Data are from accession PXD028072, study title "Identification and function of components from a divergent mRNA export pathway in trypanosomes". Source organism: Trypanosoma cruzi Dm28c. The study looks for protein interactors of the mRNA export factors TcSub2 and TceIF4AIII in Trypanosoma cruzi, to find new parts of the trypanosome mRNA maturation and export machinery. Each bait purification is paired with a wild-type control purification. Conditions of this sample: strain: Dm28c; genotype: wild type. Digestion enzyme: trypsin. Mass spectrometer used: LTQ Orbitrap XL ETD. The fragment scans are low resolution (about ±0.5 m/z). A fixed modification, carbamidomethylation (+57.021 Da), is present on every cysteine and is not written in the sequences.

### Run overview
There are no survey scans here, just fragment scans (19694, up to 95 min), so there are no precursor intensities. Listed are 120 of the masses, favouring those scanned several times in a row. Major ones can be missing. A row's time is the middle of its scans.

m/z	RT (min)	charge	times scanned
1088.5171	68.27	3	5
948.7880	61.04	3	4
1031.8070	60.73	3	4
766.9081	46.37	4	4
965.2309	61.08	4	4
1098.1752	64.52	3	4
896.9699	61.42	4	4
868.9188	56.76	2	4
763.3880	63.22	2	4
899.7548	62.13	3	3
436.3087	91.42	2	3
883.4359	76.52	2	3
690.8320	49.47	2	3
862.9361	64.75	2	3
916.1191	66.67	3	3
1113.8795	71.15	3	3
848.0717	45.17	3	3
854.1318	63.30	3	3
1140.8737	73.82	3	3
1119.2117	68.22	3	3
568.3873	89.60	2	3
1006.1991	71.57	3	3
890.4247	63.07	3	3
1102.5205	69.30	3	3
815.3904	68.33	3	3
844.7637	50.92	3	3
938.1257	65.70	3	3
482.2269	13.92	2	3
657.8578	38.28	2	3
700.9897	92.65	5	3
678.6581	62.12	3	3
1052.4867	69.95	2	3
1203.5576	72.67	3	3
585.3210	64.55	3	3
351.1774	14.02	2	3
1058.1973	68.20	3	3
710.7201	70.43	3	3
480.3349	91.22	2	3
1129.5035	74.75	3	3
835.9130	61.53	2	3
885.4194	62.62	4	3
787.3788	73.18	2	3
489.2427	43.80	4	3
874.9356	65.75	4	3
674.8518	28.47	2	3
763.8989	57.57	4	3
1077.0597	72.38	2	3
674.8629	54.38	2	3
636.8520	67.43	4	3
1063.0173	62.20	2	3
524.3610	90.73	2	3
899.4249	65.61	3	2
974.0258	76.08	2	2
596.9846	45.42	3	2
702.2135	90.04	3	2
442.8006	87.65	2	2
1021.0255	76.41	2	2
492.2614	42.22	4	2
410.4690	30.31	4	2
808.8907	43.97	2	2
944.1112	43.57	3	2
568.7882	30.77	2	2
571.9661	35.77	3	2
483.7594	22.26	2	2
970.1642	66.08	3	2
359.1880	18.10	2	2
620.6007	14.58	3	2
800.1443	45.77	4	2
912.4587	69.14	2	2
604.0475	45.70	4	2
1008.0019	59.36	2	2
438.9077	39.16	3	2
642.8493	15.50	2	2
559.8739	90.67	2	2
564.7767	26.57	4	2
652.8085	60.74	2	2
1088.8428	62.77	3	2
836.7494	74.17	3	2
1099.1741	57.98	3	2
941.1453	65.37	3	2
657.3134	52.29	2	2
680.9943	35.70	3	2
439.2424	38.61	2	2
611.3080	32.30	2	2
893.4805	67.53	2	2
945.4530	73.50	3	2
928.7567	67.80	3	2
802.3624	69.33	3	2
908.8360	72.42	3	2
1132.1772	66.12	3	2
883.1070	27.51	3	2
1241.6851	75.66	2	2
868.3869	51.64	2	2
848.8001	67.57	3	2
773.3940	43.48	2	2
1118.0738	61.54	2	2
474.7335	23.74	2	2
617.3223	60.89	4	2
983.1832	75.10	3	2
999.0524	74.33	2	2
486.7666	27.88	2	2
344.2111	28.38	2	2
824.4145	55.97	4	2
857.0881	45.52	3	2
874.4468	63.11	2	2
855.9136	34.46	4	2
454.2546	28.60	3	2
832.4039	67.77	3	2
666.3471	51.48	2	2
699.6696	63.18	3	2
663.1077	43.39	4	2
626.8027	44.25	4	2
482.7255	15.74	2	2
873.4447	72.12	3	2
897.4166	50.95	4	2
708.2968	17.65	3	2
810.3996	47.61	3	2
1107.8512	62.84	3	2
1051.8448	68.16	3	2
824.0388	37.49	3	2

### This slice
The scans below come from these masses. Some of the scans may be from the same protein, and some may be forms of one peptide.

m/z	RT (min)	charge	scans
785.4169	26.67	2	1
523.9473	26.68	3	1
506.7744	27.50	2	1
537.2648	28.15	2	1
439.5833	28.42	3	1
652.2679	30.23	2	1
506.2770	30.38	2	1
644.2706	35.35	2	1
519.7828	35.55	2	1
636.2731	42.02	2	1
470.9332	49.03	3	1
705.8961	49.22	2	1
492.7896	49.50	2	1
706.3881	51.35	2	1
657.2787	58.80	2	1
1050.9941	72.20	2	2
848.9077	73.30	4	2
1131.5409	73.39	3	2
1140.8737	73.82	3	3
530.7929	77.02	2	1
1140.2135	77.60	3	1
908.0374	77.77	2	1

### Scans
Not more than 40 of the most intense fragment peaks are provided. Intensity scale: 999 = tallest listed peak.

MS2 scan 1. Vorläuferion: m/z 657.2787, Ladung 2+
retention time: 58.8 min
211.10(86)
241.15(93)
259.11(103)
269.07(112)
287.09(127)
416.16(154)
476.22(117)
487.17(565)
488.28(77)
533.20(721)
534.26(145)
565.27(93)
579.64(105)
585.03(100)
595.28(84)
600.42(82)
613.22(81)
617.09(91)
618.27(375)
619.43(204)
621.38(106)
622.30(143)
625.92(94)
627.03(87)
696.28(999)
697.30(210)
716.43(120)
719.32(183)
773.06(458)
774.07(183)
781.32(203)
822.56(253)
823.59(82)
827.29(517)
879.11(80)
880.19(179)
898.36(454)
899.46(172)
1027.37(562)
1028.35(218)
Ranked matches:
1) [Acetyl]-LMEAMYGDEGR (high, 85%)
2) anything else (very low, 15%)
Peak labels:
476.22  y4
533.20  y5
696.28  y6
827.29  y7
898.36  y8
1027.37  y9
579.64  y10++
287.09  b2
416.16  b3
487.17  b4
618.27  b5
781.32  b6
269.07  b2-H2O
259.11  a2
488.28  b4 isotope
534.26  y5 isotope
697.30  y6 isotope
899.46  y8 isotope
1028.35  y9 isotope

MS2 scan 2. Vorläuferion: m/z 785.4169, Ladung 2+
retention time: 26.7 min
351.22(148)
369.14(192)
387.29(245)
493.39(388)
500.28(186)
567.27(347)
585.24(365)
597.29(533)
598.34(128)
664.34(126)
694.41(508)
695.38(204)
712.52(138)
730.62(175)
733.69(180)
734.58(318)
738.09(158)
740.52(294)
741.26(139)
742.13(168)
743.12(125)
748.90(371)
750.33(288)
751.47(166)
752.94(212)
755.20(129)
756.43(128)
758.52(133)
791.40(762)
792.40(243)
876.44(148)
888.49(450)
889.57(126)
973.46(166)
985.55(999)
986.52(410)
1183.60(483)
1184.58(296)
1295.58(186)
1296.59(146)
Ranked matches:
1) KEEPTPPPPPPQQK (very high, 99%)
Peak labels:
500.28  y4
597.29  y5
694.41  y6
791.40  y7
888.49  y8
985.55  y9
493.39  y9++
1183.60  y11
387.29  b3
585.24  b5
876.44  b8
973.46  b9
1295.58  b12
369.14  b3-H2O
567.27  b5-H2O
664.34  b6-H2O
712.52  b13++ or y13-H2O++
598.34  y5 isotope
695.38  y6 isotope
792.40  y7 isotope
889.57  y8 isotope
986.52  y9 isotope
1184.58  y11 isotope
1296.59  b12 isotope

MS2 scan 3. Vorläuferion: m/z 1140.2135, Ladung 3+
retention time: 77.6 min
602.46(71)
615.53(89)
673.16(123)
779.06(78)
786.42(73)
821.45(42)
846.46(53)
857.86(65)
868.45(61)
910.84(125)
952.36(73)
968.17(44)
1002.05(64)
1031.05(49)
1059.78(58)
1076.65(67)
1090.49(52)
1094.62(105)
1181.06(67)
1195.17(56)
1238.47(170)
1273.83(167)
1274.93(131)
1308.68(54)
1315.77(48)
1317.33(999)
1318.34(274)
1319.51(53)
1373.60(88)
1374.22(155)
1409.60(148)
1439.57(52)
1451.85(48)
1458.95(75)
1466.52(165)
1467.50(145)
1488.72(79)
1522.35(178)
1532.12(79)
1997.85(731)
Ranked matches:
1) [Delta:H(2)C(2)]-TGSSQDALSADEIDALFDVLDRENTGSIPAER (low, 40%)
2) anything else (low, 60%)
Peak labels:
615.53  y11++
779.06  y14++
1002.05  y18++
1059.78  y19++
1181.06  y21++
1273.83  y23++
1317.33  y24++
1373.60  y25++
1409.60  y26++
1466.52  y27++
602.46  b6
786.42  b8
673.16  b7 or y12++
1238.47  y22++ or b23++

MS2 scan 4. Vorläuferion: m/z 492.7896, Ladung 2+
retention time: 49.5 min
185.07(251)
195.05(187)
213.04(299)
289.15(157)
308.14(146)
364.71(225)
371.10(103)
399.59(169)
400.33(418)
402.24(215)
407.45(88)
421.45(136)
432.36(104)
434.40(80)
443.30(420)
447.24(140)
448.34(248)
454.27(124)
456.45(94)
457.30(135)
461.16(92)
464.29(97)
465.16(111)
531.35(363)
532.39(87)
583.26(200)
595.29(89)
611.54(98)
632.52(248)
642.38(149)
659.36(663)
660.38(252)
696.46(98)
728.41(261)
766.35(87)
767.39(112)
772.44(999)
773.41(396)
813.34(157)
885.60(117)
Ranked matches: no peptide assigned

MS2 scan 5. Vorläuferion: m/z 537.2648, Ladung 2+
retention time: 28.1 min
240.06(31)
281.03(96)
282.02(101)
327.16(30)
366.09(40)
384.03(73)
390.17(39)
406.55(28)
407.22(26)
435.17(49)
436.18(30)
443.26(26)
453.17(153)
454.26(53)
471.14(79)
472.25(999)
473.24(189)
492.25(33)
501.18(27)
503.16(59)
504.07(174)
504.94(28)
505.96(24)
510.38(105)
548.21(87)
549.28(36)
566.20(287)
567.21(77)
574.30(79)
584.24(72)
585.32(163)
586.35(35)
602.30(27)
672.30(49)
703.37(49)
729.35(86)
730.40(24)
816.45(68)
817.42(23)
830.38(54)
Ranked matches:
1) ENTGSIPAER (very high, 99%)
Peak labels:
472.25  y4
585.32  y5
672.30  y6
729.35  y7
830.38  y8
602.30  b6
327.16  b3-H2O
384.03  b4-H2O
471.14  b5-H2O
584.24  b6-H2O
574.30  a6
473.24  y4 isotope
586.35  y5 isotope
730.40  y7 isotope

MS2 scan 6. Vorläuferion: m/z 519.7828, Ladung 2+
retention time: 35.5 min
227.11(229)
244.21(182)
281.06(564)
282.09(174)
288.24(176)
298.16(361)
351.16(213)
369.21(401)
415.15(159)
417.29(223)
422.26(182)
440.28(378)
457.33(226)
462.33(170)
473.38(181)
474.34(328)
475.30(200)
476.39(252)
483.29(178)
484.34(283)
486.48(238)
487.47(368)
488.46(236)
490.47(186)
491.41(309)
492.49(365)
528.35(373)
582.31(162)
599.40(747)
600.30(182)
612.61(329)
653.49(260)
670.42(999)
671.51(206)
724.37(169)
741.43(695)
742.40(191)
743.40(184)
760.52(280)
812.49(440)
Ranked matches:
1) [Delta:H(2)C(2)]-EAAAAAAAAAPK (moderate, 80%)
2) anything else (very low, 20%)
Peak labels:
244.21  y2
457.33  y5
528.35  y6
599.40  y7
670.42  y8
741.43  y9
812.49  y10
227.11  b2
298.16  b3
369.21  b4
440.28  b5
582.31  b7
724.37  b9
351.16  b4-H2O
422.26  b5-H2O
483.29  a6
653.49  b8 or y8-NH3
600.30  y7 isotope
671.51  y8 isotope
742.40  y9 isotope

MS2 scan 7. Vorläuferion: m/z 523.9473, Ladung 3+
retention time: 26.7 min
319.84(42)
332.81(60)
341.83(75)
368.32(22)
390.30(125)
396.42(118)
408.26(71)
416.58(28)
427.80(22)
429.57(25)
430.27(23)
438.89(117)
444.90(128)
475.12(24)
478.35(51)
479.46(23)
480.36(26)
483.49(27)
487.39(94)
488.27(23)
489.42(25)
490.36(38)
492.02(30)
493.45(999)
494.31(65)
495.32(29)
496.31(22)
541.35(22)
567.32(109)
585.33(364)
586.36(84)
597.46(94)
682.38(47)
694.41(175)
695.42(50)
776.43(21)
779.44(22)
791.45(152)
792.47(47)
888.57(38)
The same neutral mass as scan 2, in a different charge state and at about the same time. Shared peaks include that scan's b5, y5, y6, y7, y8 and y9++.
Ranked matches:
1) KEEPTPPPPPPQQK (high, 90%)
Peak labels:
597.46  y5
694.41  y6
791.45  y7
396.42  y7++
888.57  y8
444.90  y8++
493.45  y9++
585.33  b5
682.38  b6
779.44  b7
390.30  b7++
438.89  b8++
487.39  b9++
567.32  b5-H2O
586.36  b5 isotope
695.42  y6 isotope
792.47  y7 isotope

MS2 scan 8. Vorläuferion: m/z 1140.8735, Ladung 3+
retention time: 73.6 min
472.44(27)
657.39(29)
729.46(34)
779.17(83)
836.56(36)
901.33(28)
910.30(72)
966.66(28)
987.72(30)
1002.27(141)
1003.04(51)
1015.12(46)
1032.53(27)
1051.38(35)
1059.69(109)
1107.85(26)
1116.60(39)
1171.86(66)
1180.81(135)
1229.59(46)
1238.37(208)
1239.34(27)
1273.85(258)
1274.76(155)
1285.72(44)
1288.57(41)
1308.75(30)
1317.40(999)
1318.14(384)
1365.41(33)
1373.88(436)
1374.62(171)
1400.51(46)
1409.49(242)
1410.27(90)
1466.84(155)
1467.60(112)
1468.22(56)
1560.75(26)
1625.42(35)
Ranked matches:
1) [Formyl]-TGSSQDALSADEIDALFDVLDRENTGSIPAER (very low, 30%)
2) TGSS[Formyl]QDALSADEIDALFDVLDRENTGSIPAER (very low, 20%)
3) TGS[Formyl]SQDALSADEIDALFDVLDRENTGSIPAER (very low, 20%)
4) T[Formyl]GSSQDALSADEIDALFDVLDRENTGSIPAER (very low, 15%)
Too few site-determining ions to place the modification firmly.
Peak labels under the best match:
472.44  y4
1229.59  y11
779.17  y14++
836.56  y15++
966.66  y17++
1002.27  y18++
1059.69  y19++
1180.81  y21++
1238.37  y22++
1273.85  y23++
1317.40  y24++
1373.88  y25++
1409.49  y26++
1466.84  y27++
657.39  b7-H2O

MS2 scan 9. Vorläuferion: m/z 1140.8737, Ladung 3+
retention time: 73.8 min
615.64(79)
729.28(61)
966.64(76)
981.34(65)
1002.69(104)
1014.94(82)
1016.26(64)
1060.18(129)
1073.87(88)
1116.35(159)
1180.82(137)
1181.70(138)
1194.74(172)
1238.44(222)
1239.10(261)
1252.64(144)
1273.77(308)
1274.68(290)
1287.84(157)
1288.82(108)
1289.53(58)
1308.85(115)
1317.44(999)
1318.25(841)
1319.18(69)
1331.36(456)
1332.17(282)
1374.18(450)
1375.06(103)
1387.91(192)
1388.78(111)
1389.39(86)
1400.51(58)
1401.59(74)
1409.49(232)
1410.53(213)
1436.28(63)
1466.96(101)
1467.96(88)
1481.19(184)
Ranked matches:
1) TGS[Formyl]SQDALSADEIDALFDVLDRENTGSIPAER (very low, 10%)
2) TGSS[Formyl]QDALSADEIDALFDVLDRENTGSIPAER (very low, 10%)
3) [Formyl]-TGSSQDALSADEIDALFDVLDRENTGSIPAER (very low, 5%)
4) T[Formyl]GSSQDALSADEIDALFDVLDRENTGSIPAER (very low, 5%)
5) anything else (moderate, 70%)
Too few site-determining ions to place the modification firmly.
Peak labels under the best match:
615.64  y11++
966.64  y17++
1116.35  y20++
1180.82  y21++
1238.44  y22++
1273.77  y23++
1317.44  y24++
1374.18  y25++
1409.49  y26++
1466.96  y27++
1239.10  b23++
1401.59  b14-NH3

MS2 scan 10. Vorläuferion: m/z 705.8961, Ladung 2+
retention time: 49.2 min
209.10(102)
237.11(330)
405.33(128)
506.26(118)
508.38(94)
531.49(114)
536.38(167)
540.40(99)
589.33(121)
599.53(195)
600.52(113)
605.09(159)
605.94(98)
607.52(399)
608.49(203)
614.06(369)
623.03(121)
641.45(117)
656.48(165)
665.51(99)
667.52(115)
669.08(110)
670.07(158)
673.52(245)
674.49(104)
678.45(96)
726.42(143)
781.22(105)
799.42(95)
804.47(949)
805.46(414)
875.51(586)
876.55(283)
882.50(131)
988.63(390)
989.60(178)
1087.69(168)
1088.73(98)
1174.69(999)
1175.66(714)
Ranked matches:
1) HVSVLAPNGLFTR (very high, 99%)
Peak labels:
804.47  y7
875.51  y8
988.63  y9
1087.69  y10
1174.69  y11
237.11  b2
607.52  b6
589.33  b6-H2O
209.10  a2
508.38  a5
405.33  b4-H2O or y3-H2O
536.38  y4 or b5
608.49  b6 isotope
805.46  y7 isotope
876.55  y8 isotope
989.60  y9 isotope
1088.73  y10 isotope
1175.66  y11 isotope

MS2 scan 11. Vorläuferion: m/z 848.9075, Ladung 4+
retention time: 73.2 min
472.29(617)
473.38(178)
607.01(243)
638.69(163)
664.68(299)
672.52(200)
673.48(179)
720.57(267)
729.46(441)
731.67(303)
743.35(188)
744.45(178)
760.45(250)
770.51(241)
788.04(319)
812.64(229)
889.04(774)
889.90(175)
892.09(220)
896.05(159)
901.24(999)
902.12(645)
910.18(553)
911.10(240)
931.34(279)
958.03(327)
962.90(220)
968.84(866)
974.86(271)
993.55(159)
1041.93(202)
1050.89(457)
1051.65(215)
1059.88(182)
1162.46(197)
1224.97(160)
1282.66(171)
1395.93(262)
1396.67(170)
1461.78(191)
Against scan 5, the neutral mass is about 2319.09 Da heavier. Shared peaks include that scan's y4, y6 and y7.
Ranked matches:
1) TGSSQDALSADEIDALFDVLDRENTGSIPAER (high, 90%)
Peak labels:
472.29  y4
672.52  y6
729.46  y7
910.18  y16++
1059.88  y19++
760.45  b8
1162.46  b12
1461.78  b15
731.67  b15++
788.04  b16++
968.84  b19++
1224.97  b23++
743.35  b8-NH3
1395.93  b27-H2O++
473.38  y4 isotope

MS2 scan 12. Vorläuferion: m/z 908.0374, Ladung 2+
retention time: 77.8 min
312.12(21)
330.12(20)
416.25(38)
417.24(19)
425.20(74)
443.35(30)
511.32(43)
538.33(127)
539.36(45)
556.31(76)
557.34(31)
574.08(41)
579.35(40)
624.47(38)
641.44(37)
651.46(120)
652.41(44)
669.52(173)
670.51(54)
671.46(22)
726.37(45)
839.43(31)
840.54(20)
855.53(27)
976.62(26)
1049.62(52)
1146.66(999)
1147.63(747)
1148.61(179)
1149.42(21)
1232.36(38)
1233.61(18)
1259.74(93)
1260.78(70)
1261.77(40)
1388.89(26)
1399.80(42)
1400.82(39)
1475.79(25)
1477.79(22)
Ranked matches:
1) LLLSELPPILFYPATK (very high, 99%)
Peak labels:
416.25  y4
579.35  y5
726.37  y6
839.43  y7
1049.62  y9
1146.66  y10
574.08  y10++
1259.74  y11
1388.89  y12
1475.79  y13
556.31  b5
669.52  b6
976.62  b9
1399.80  b12
538.33  b5-H2O
651.46  b6-H2O
641.44  a6
557.34  b5 isotope
670.51  b6 isotope
840.54  y7 isotope
1147.63  y10 isotope
1260.78  y11 isotope
1400.82  b12 isotope

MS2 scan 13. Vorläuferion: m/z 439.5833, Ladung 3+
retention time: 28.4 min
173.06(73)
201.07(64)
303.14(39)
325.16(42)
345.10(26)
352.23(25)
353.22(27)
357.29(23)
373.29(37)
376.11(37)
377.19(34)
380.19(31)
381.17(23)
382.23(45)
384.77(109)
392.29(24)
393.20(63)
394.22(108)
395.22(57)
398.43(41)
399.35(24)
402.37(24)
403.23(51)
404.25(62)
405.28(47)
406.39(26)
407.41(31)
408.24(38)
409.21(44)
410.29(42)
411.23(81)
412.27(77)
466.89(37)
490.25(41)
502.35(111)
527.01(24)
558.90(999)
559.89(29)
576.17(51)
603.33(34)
Ranked matches: unknown

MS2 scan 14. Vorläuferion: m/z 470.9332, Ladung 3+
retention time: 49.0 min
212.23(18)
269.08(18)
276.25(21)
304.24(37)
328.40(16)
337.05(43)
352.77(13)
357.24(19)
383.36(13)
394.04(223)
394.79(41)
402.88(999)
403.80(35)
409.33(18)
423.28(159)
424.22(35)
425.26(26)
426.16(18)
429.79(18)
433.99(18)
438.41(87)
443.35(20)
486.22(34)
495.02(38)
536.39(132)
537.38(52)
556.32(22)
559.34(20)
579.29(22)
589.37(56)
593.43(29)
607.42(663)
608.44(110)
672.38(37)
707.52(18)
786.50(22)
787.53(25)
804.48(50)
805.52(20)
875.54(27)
Ranked matches:
1) HVSVLAPNGLFTR (very high, 99%)
Peak labels:
276.25  y2
593.43  y5
707.52  y6
804.48  y7
402.88  y7++
607.42  b6
304.24  b6++
786.50  y7-H2O
394.04  y7-H2O++
589.37  b6-H2O
559.34  b11-H2O++
423.28  y3 or b4
438.41  y8++ or b9++
536.39  y4 or b5
608.44  b6 isotope
805.52  y7 isotope

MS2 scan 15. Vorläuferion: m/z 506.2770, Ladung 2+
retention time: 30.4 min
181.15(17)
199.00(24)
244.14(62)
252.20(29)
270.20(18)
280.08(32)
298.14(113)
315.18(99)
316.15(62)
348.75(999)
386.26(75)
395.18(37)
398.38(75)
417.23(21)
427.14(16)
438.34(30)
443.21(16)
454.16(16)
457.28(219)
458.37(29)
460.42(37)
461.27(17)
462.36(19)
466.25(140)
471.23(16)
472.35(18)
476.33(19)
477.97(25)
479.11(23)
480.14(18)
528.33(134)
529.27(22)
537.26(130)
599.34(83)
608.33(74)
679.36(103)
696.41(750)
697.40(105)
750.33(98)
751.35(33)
Ranked matches:
1) ESVPAAAAAPK (very high, 99%)
Peak labels:
244.14  y2
315.18  y3
386.26  y4
457.28  y5
528.33  y6
599.34  y7
696.41  y8
348.75  y8++
398.38  y9++
316.15  b3
697.40  b8
199.00  b2-H2O
395.18  b4-H2O
466.25  b5-H2O
537.26  b6-H2O
608.33  b7-H2O
750.33  b9-H2O
298.14  b3-H2O or y3-NH3
679.36  b8-H2O or y8-NH3
458.37  y5 isotope
529.27  y6 isotope
751.35  b9-H2O isotope

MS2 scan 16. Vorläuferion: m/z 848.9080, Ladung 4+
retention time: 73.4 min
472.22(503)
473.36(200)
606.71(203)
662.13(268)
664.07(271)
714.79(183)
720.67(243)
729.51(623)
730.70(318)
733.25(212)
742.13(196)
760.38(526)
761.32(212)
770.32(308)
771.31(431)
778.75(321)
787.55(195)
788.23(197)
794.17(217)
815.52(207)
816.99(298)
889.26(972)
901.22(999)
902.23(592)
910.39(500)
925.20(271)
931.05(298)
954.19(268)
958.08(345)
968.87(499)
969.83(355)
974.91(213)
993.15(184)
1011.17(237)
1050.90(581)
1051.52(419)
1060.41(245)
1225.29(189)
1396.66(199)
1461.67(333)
Same precursor as scan 11 and at about the same time. Recurring here: scan 11's b8, b15, b16++, b19++, b23++, y4 and y7.
Ranked matches:
1) TGSSQDALSADEIDALFDVLDRENTGSIPAER (high, 90%)
Peak labels:
472.22  y4
729.51  y7
760.38  b8
1461.67  b15
788.23  b16++
968.87  b19++
1225.29  b23++
993.15  y18-H2O++
473.36  y4 isotope
730.70  y7 isotope
761.32  b8 isotope

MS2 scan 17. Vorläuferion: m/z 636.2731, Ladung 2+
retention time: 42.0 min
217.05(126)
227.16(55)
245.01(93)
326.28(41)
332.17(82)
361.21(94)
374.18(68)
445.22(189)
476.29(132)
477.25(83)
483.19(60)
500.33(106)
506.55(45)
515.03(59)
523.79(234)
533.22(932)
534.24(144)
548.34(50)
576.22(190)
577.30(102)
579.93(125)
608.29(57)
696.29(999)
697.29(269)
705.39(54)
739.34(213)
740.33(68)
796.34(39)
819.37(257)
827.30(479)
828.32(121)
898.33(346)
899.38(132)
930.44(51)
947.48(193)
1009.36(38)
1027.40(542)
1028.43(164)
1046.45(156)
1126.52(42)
Relative to scan 1, the neutral mass is about 42.01 Da lighter. Recurring here: that scan's y4, y5, y6, y7, y8, y9 and y10++. Moved by the same mass: scan 1's b2 to 245.01, b3 to 374.18, b4 to 445.22, b5 to 576.22, b6 to 739.34.
Ranked matches:
1) LMEAMYGDEGR (very high, 99%)
Peak labels:
361.21  y3
476.29  y4
533.22  y5
696.29  y6
827.30  y7
898.33  y8
1027.40  y9
579.93  y10++
245.01  b2
374.18  b3
445.22  b4
576.22  b5
739.34  b6
796.34  b7
1009.36  y9-H2O
227.16  b2-H2O
217.05  a2
548.34  a5
534.24  y5 isotope
697.29  y6 isotope
740.33  b6 isotope
828.32  y7 isotope
899.38  y8 isotope
1028.43  y9 isotope

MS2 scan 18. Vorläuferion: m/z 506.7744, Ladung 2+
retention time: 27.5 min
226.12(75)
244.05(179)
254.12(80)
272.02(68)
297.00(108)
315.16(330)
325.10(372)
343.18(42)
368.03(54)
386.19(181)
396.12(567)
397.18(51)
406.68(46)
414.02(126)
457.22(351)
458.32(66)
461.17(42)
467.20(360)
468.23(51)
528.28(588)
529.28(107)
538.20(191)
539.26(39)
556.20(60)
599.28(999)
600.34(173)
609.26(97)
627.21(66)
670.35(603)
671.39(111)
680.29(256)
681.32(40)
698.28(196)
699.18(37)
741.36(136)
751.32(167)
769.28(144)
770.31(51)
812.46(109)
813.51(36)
Ranked matches:
1) EAAAAAAAAAPK (very high, 99%)
Peak labels:
315.16  y3
386.19  y4
457.22  y5
528.28  y6
599.28  y7
670.35  y8
741.36  y9
812.46  y10
406.68  y10++
272.02  b3
343.18  b4
414.02  b5
556.20  b7
627.21  b8
698.28  b9
769.28  b10
226.12  y2-H2O
254.12  b3-H2O
325.10  b4-H2O
396.12  b5-H2O
467.20  b6-H2O
538.20  b7-H2O
609.26  b8-H2O
680.29  b9-H2O
751.32  b10-H2O
244.05  a3 or y2
397.18  b5-H2O isotope
458.32  y5 isotope
468.23  b6-H2O isotope
529.28  y6 isotope
539.26  b7-H2O isotope
600.34  y7 isotope
671.39  y8 isotope
681.32  b9-H2O isotope
699.18  b9 isotope
770.31  b10 isotope
813.51  y10 isotope

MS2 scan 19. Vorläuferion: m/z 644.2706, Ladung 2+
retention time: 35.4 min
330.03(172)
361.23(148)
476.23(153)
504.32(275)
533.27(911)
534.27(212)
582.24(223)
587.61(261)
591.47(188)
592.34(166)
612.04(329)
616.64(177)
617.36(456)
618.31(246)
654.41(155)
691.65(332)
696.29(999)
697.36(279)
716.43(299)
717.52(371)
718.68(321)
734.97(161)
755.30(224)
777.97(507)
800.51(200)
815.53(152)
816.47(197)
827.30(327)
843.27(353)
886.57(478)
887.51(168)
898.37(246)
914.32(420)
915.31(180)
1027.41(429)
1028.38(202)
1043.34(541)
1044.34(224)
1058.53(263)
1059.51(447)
Compared with scan 17, this peptide measures about 15.99 Da heavier. Shared peaks include scan 17's y3, y4, y5 and y6. Moved by the same mass, divided by the ion's charge: that scan's b6 to 755.30, y7 to 843.27, y8 to 914.32, y9 to 1043.34, y10++ to 587.61.
Ranked matches:
1) LMEAM[Oxidation]YGDEGR (moderate, 75%)
2) LM[Oxidation]EAMYGDEGR (very low, 20%)
Too few site-determining ions to place the modification firmly.
Peak labels under the best match:
361.23  y3
476.23  y4
533.27  y5
696.29  y6
843.27  y7
914.32  y8
1043.34  y9
587.61  y10++
755.30  b6
534.27  y5 isotope
697.36  y6 isotope
915.31  y8 isotope
1044.34  y9 isotope

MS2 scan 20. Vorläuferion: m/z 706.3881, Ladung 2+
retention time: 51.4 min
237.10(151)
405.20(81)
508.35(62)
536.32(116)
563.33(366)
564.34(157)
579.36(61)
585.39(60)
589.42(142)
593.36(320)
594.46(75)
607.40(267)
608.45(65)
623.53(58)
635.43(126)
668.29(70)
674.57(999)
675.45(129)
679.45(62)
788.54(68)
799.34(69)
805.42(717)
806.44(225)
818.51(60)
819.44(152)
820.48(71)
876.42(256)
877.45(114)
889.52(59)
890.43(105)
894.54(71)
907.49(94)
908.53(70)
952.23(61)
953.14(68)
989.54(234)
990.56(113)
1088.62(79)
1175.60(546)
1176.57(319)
Ranked matches:
1) HVSVLAPN[Deamidated]GLFTR (high, 95%)
Peak labels:
593.36  y5
805.42  y7
1088.62  y10
1175.60  y11
237.10  b2
607.40  b6
819.44  b8
589.42  b6-H2O
508.35  a5
405.20  b4-H2O or y3-H2O
536.32  y4 or b5
876.42  y8 or b9
989.54  y9 or b10
594.46  y5 isotope
608.45  b6 isotope
806.44  y7 isotope
820.48  b8 isotope
1176.57  y11 isotope

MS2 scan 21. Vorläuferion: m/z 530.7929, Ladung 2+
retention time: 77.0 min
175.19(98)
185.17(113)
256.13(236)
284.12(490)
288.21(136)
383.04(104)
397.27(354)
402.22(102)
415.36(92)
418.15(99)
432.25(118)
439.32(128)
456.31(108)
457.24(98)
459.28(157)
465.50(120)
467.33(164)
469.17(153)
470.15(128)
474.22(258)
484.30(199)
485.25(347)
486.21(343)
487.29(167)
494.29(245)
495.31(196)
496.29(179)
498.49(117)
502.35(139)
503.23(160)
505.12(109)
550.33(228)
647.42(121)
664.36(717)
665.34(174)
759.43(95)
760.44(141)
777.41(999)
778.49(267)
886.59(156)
Ranked matches:
1) [Acetyl]-AAVINDFLR (very high, 99%)
Peak labels:
175.19  y1
288.21  y2
550.33  y4
664.36  y5
777.41  y6
185.17  b2
284.12  b3
397.27  b4
886.59  b8
759.43  y6-H2O
760.44  y6-NH3
494.29  b5-NH3
256.13  a3
665.34  y5 isotope
778.49  y6 isotope

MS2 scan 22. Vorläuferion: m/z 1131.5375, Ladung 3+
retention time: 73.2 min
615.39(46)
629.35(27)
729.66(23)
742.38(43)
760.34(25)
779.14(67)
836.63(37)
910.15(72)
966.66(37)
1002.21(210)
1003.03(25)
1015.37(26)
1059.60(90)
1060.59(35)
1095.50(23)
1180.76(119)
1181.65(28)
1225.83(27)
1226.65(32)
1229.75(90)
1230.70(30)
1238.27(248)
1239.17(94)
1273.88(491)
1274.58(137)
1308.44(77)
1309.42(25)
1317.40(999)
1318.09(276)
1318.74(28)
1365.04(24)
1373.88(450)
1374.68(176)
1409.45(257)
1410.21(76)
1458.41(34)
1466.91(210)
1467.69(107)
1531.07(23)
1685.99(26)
Ranked matches:
1) TGSSQDALSADEIDALFDVLDRENTGSIPAER (very high, 99%)
Peak labels:
1229.75  y11
615.39  y11++
836.63  y15++
966.66  y17++
1002.21  y18++
1059.60  y19++
1180.76  y21++
1238.27  y22++
1273.88  y23++
1317.40  y24++
1373.88  y25++
1409.45  y26++
1466.91  y27++
1531.07  y28++
760.34  b8
742.38  b8-H2O
1230.70  y11 isotope

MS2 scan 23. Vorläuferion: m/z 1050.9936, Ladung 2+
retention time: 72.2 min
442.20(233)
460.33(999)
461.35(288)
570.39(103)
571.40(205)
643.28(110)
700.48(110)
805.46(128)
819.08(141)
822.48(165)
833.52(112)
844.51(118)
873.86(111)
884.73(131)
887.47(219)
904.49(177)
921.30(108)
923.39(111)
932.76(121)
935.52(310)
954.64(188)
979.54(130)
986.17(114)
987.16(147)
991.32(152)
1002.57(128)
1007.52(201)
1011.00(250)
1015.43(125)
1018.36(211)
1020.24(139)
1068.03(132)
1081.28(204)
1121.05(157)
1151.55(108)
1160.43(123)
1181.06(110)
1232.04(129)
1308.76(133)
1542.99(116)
Ranked matches: no reliable match

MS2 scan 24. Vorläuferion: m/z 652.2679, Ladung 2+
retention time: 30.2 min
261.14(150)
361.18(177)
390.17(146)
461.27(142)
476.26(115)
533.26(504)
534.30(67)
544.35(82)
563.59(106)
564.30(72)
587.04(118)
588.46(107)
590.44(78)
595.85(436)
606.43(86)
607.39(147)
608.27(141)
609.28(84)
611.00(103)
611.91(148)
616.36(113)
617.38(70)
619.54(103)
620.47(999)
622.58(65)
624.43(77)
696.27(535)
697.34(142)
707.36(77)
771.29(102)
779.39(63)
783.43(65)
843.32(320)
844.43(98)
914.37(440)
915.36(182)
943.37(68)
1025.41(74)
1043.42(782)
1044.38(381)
Compared with scan 17, this peptide measures about 31.99 Da heavier. The peaks in common include that scan's y3, y4, y5 and y6. Moved by the same mass, divided by the ion's charge: scan 17's b5 to 608.27, b6 to 771.29, y10++ to 595.85.
Ranked matches:
1) LM[Oxidation]EAM[Oxidation]YGDEGR (very high, 99%)
Peak labels:
361.18  y3
476.26  y4
533.26  y5
696.27  y6
843.32  y7
914.37  y8
1043.42  y9
595.85  y10++
261.14  b2
390.17  b3
461.27  b4
608.27  b5
771.29  b6
943.37  b8
1025.41  y9-H2O
534.30  y5 isotope
697.34  y6 isotope
844.43  y7 isotope
915.36  y8 isotope
1044.38  y9 isotope

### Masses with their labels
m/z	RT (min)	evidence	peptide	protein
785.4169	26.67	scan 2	KEEPTPPPPPPQQK	Putative I/6 autoantigen (A0A2V2V2Z7)
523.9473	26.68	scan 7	KEEPTPPPPPPQQK	Putative I/6 autoantigen (A0A2V2V2Z7)
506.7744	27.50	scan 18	EAAAAAAAAAPK	Putative I/6 autoantigen (A0A2V2V2Z7)
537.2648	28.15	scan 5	ENTGSIPAER	Putative I/6 autoantigen (A0A2V2V2Z7)
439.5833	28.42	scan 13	not assigned	-
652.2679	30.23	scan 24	LM[Oxidation]EAM[Oxidation]YGDEGR	Putative I/6 autoantigen (A0A2V2V2Z7)
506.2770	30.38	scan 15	ESVPAAAAAPK	Putative I/6 autoantigen (A0A2V2V2Z7)
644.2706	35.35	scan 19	LMEAM[Oxidation]YGDEGR (site uncertain)	Putative I/6 autoantigen (A0A2V2V2Z7)
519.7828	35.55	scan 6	[Delta:H(2)C(2)]-EAAAAAAAAAPK (uncertain)	Putative I/6 autoantigen (A0A2V2V2Z7), if the peptide is right
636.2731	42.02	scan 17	LMEAMYGDEGR	Putative I/6 autoantigen (A0A2V2V2Z7)
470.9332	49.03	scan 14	HVSVLAPNGLFTR	Putative I/6 autoantigen (A0A2V2V2Z7)
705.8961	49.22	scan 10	HVSVLAPNGLFTR	Putative I/6 autoantigen (A0A2V2V2Z7)
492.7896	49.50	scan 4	not assigned	-
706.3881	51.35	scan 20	HVSVLAPN[Deamidated]GLFTR	Putative I/6 autoantigen (A0A2V2V2Z7)
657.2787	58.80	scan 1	[Acetyl]-LMEAMYGDEGR	Putative I/6 autoantigen (A0A2V2V2Z7)
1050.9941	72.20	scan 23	not assigned	-
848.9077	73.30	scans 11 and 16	TGSSQDALSADEIDALFDVLDRENTGSIPAER	Putative I/6 autoantigen (A0A2V2V2Z7)
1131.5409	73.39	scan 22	TGSSQDALSADEIDALFDVLDRENTGSIPAER	Putative I/6 autoantigen (A0A2V2V2Z7)
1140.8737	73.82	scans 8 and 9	[Formyl]-TGSSQDALSADEIDALFDVLDRENTGSIPAER (site uncertain)	Putative I/6 autoantigen (A0A2V2V2Z7)
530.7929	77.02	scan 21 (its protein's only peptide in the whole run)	[Acetyl]-AAVINDFLR	DDH domain-containing protein (V5BEJ7) (rests on one peptide)
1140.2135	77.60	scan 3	[Delta:H(2)C(2)]-TGSSQDALSADEIDALFDVLDRENTGSIPAER (only a guess)	Putative I/6 autoantigen (A0A2V2V2Z7), if the peptide is right
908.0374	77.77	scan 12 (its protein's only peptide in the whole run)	LLLSELPPILFYPATK	Transmembrane protein (V5BXR1) (rests on one peptide)

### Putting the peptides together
- Scans 1, 2, 5, 7, 8, 10, 11, 14, 15, 16, 17, 18, 19, 20, 22 and 24: 7 peptides of Putative I/6 autoantigen (C4B63_49g56, A0A2V2V2Z7). These scans cover residues 82-94, 104-146 and 171-207 of its 214 residues. Scans 3, 6 and 9 may belong here too.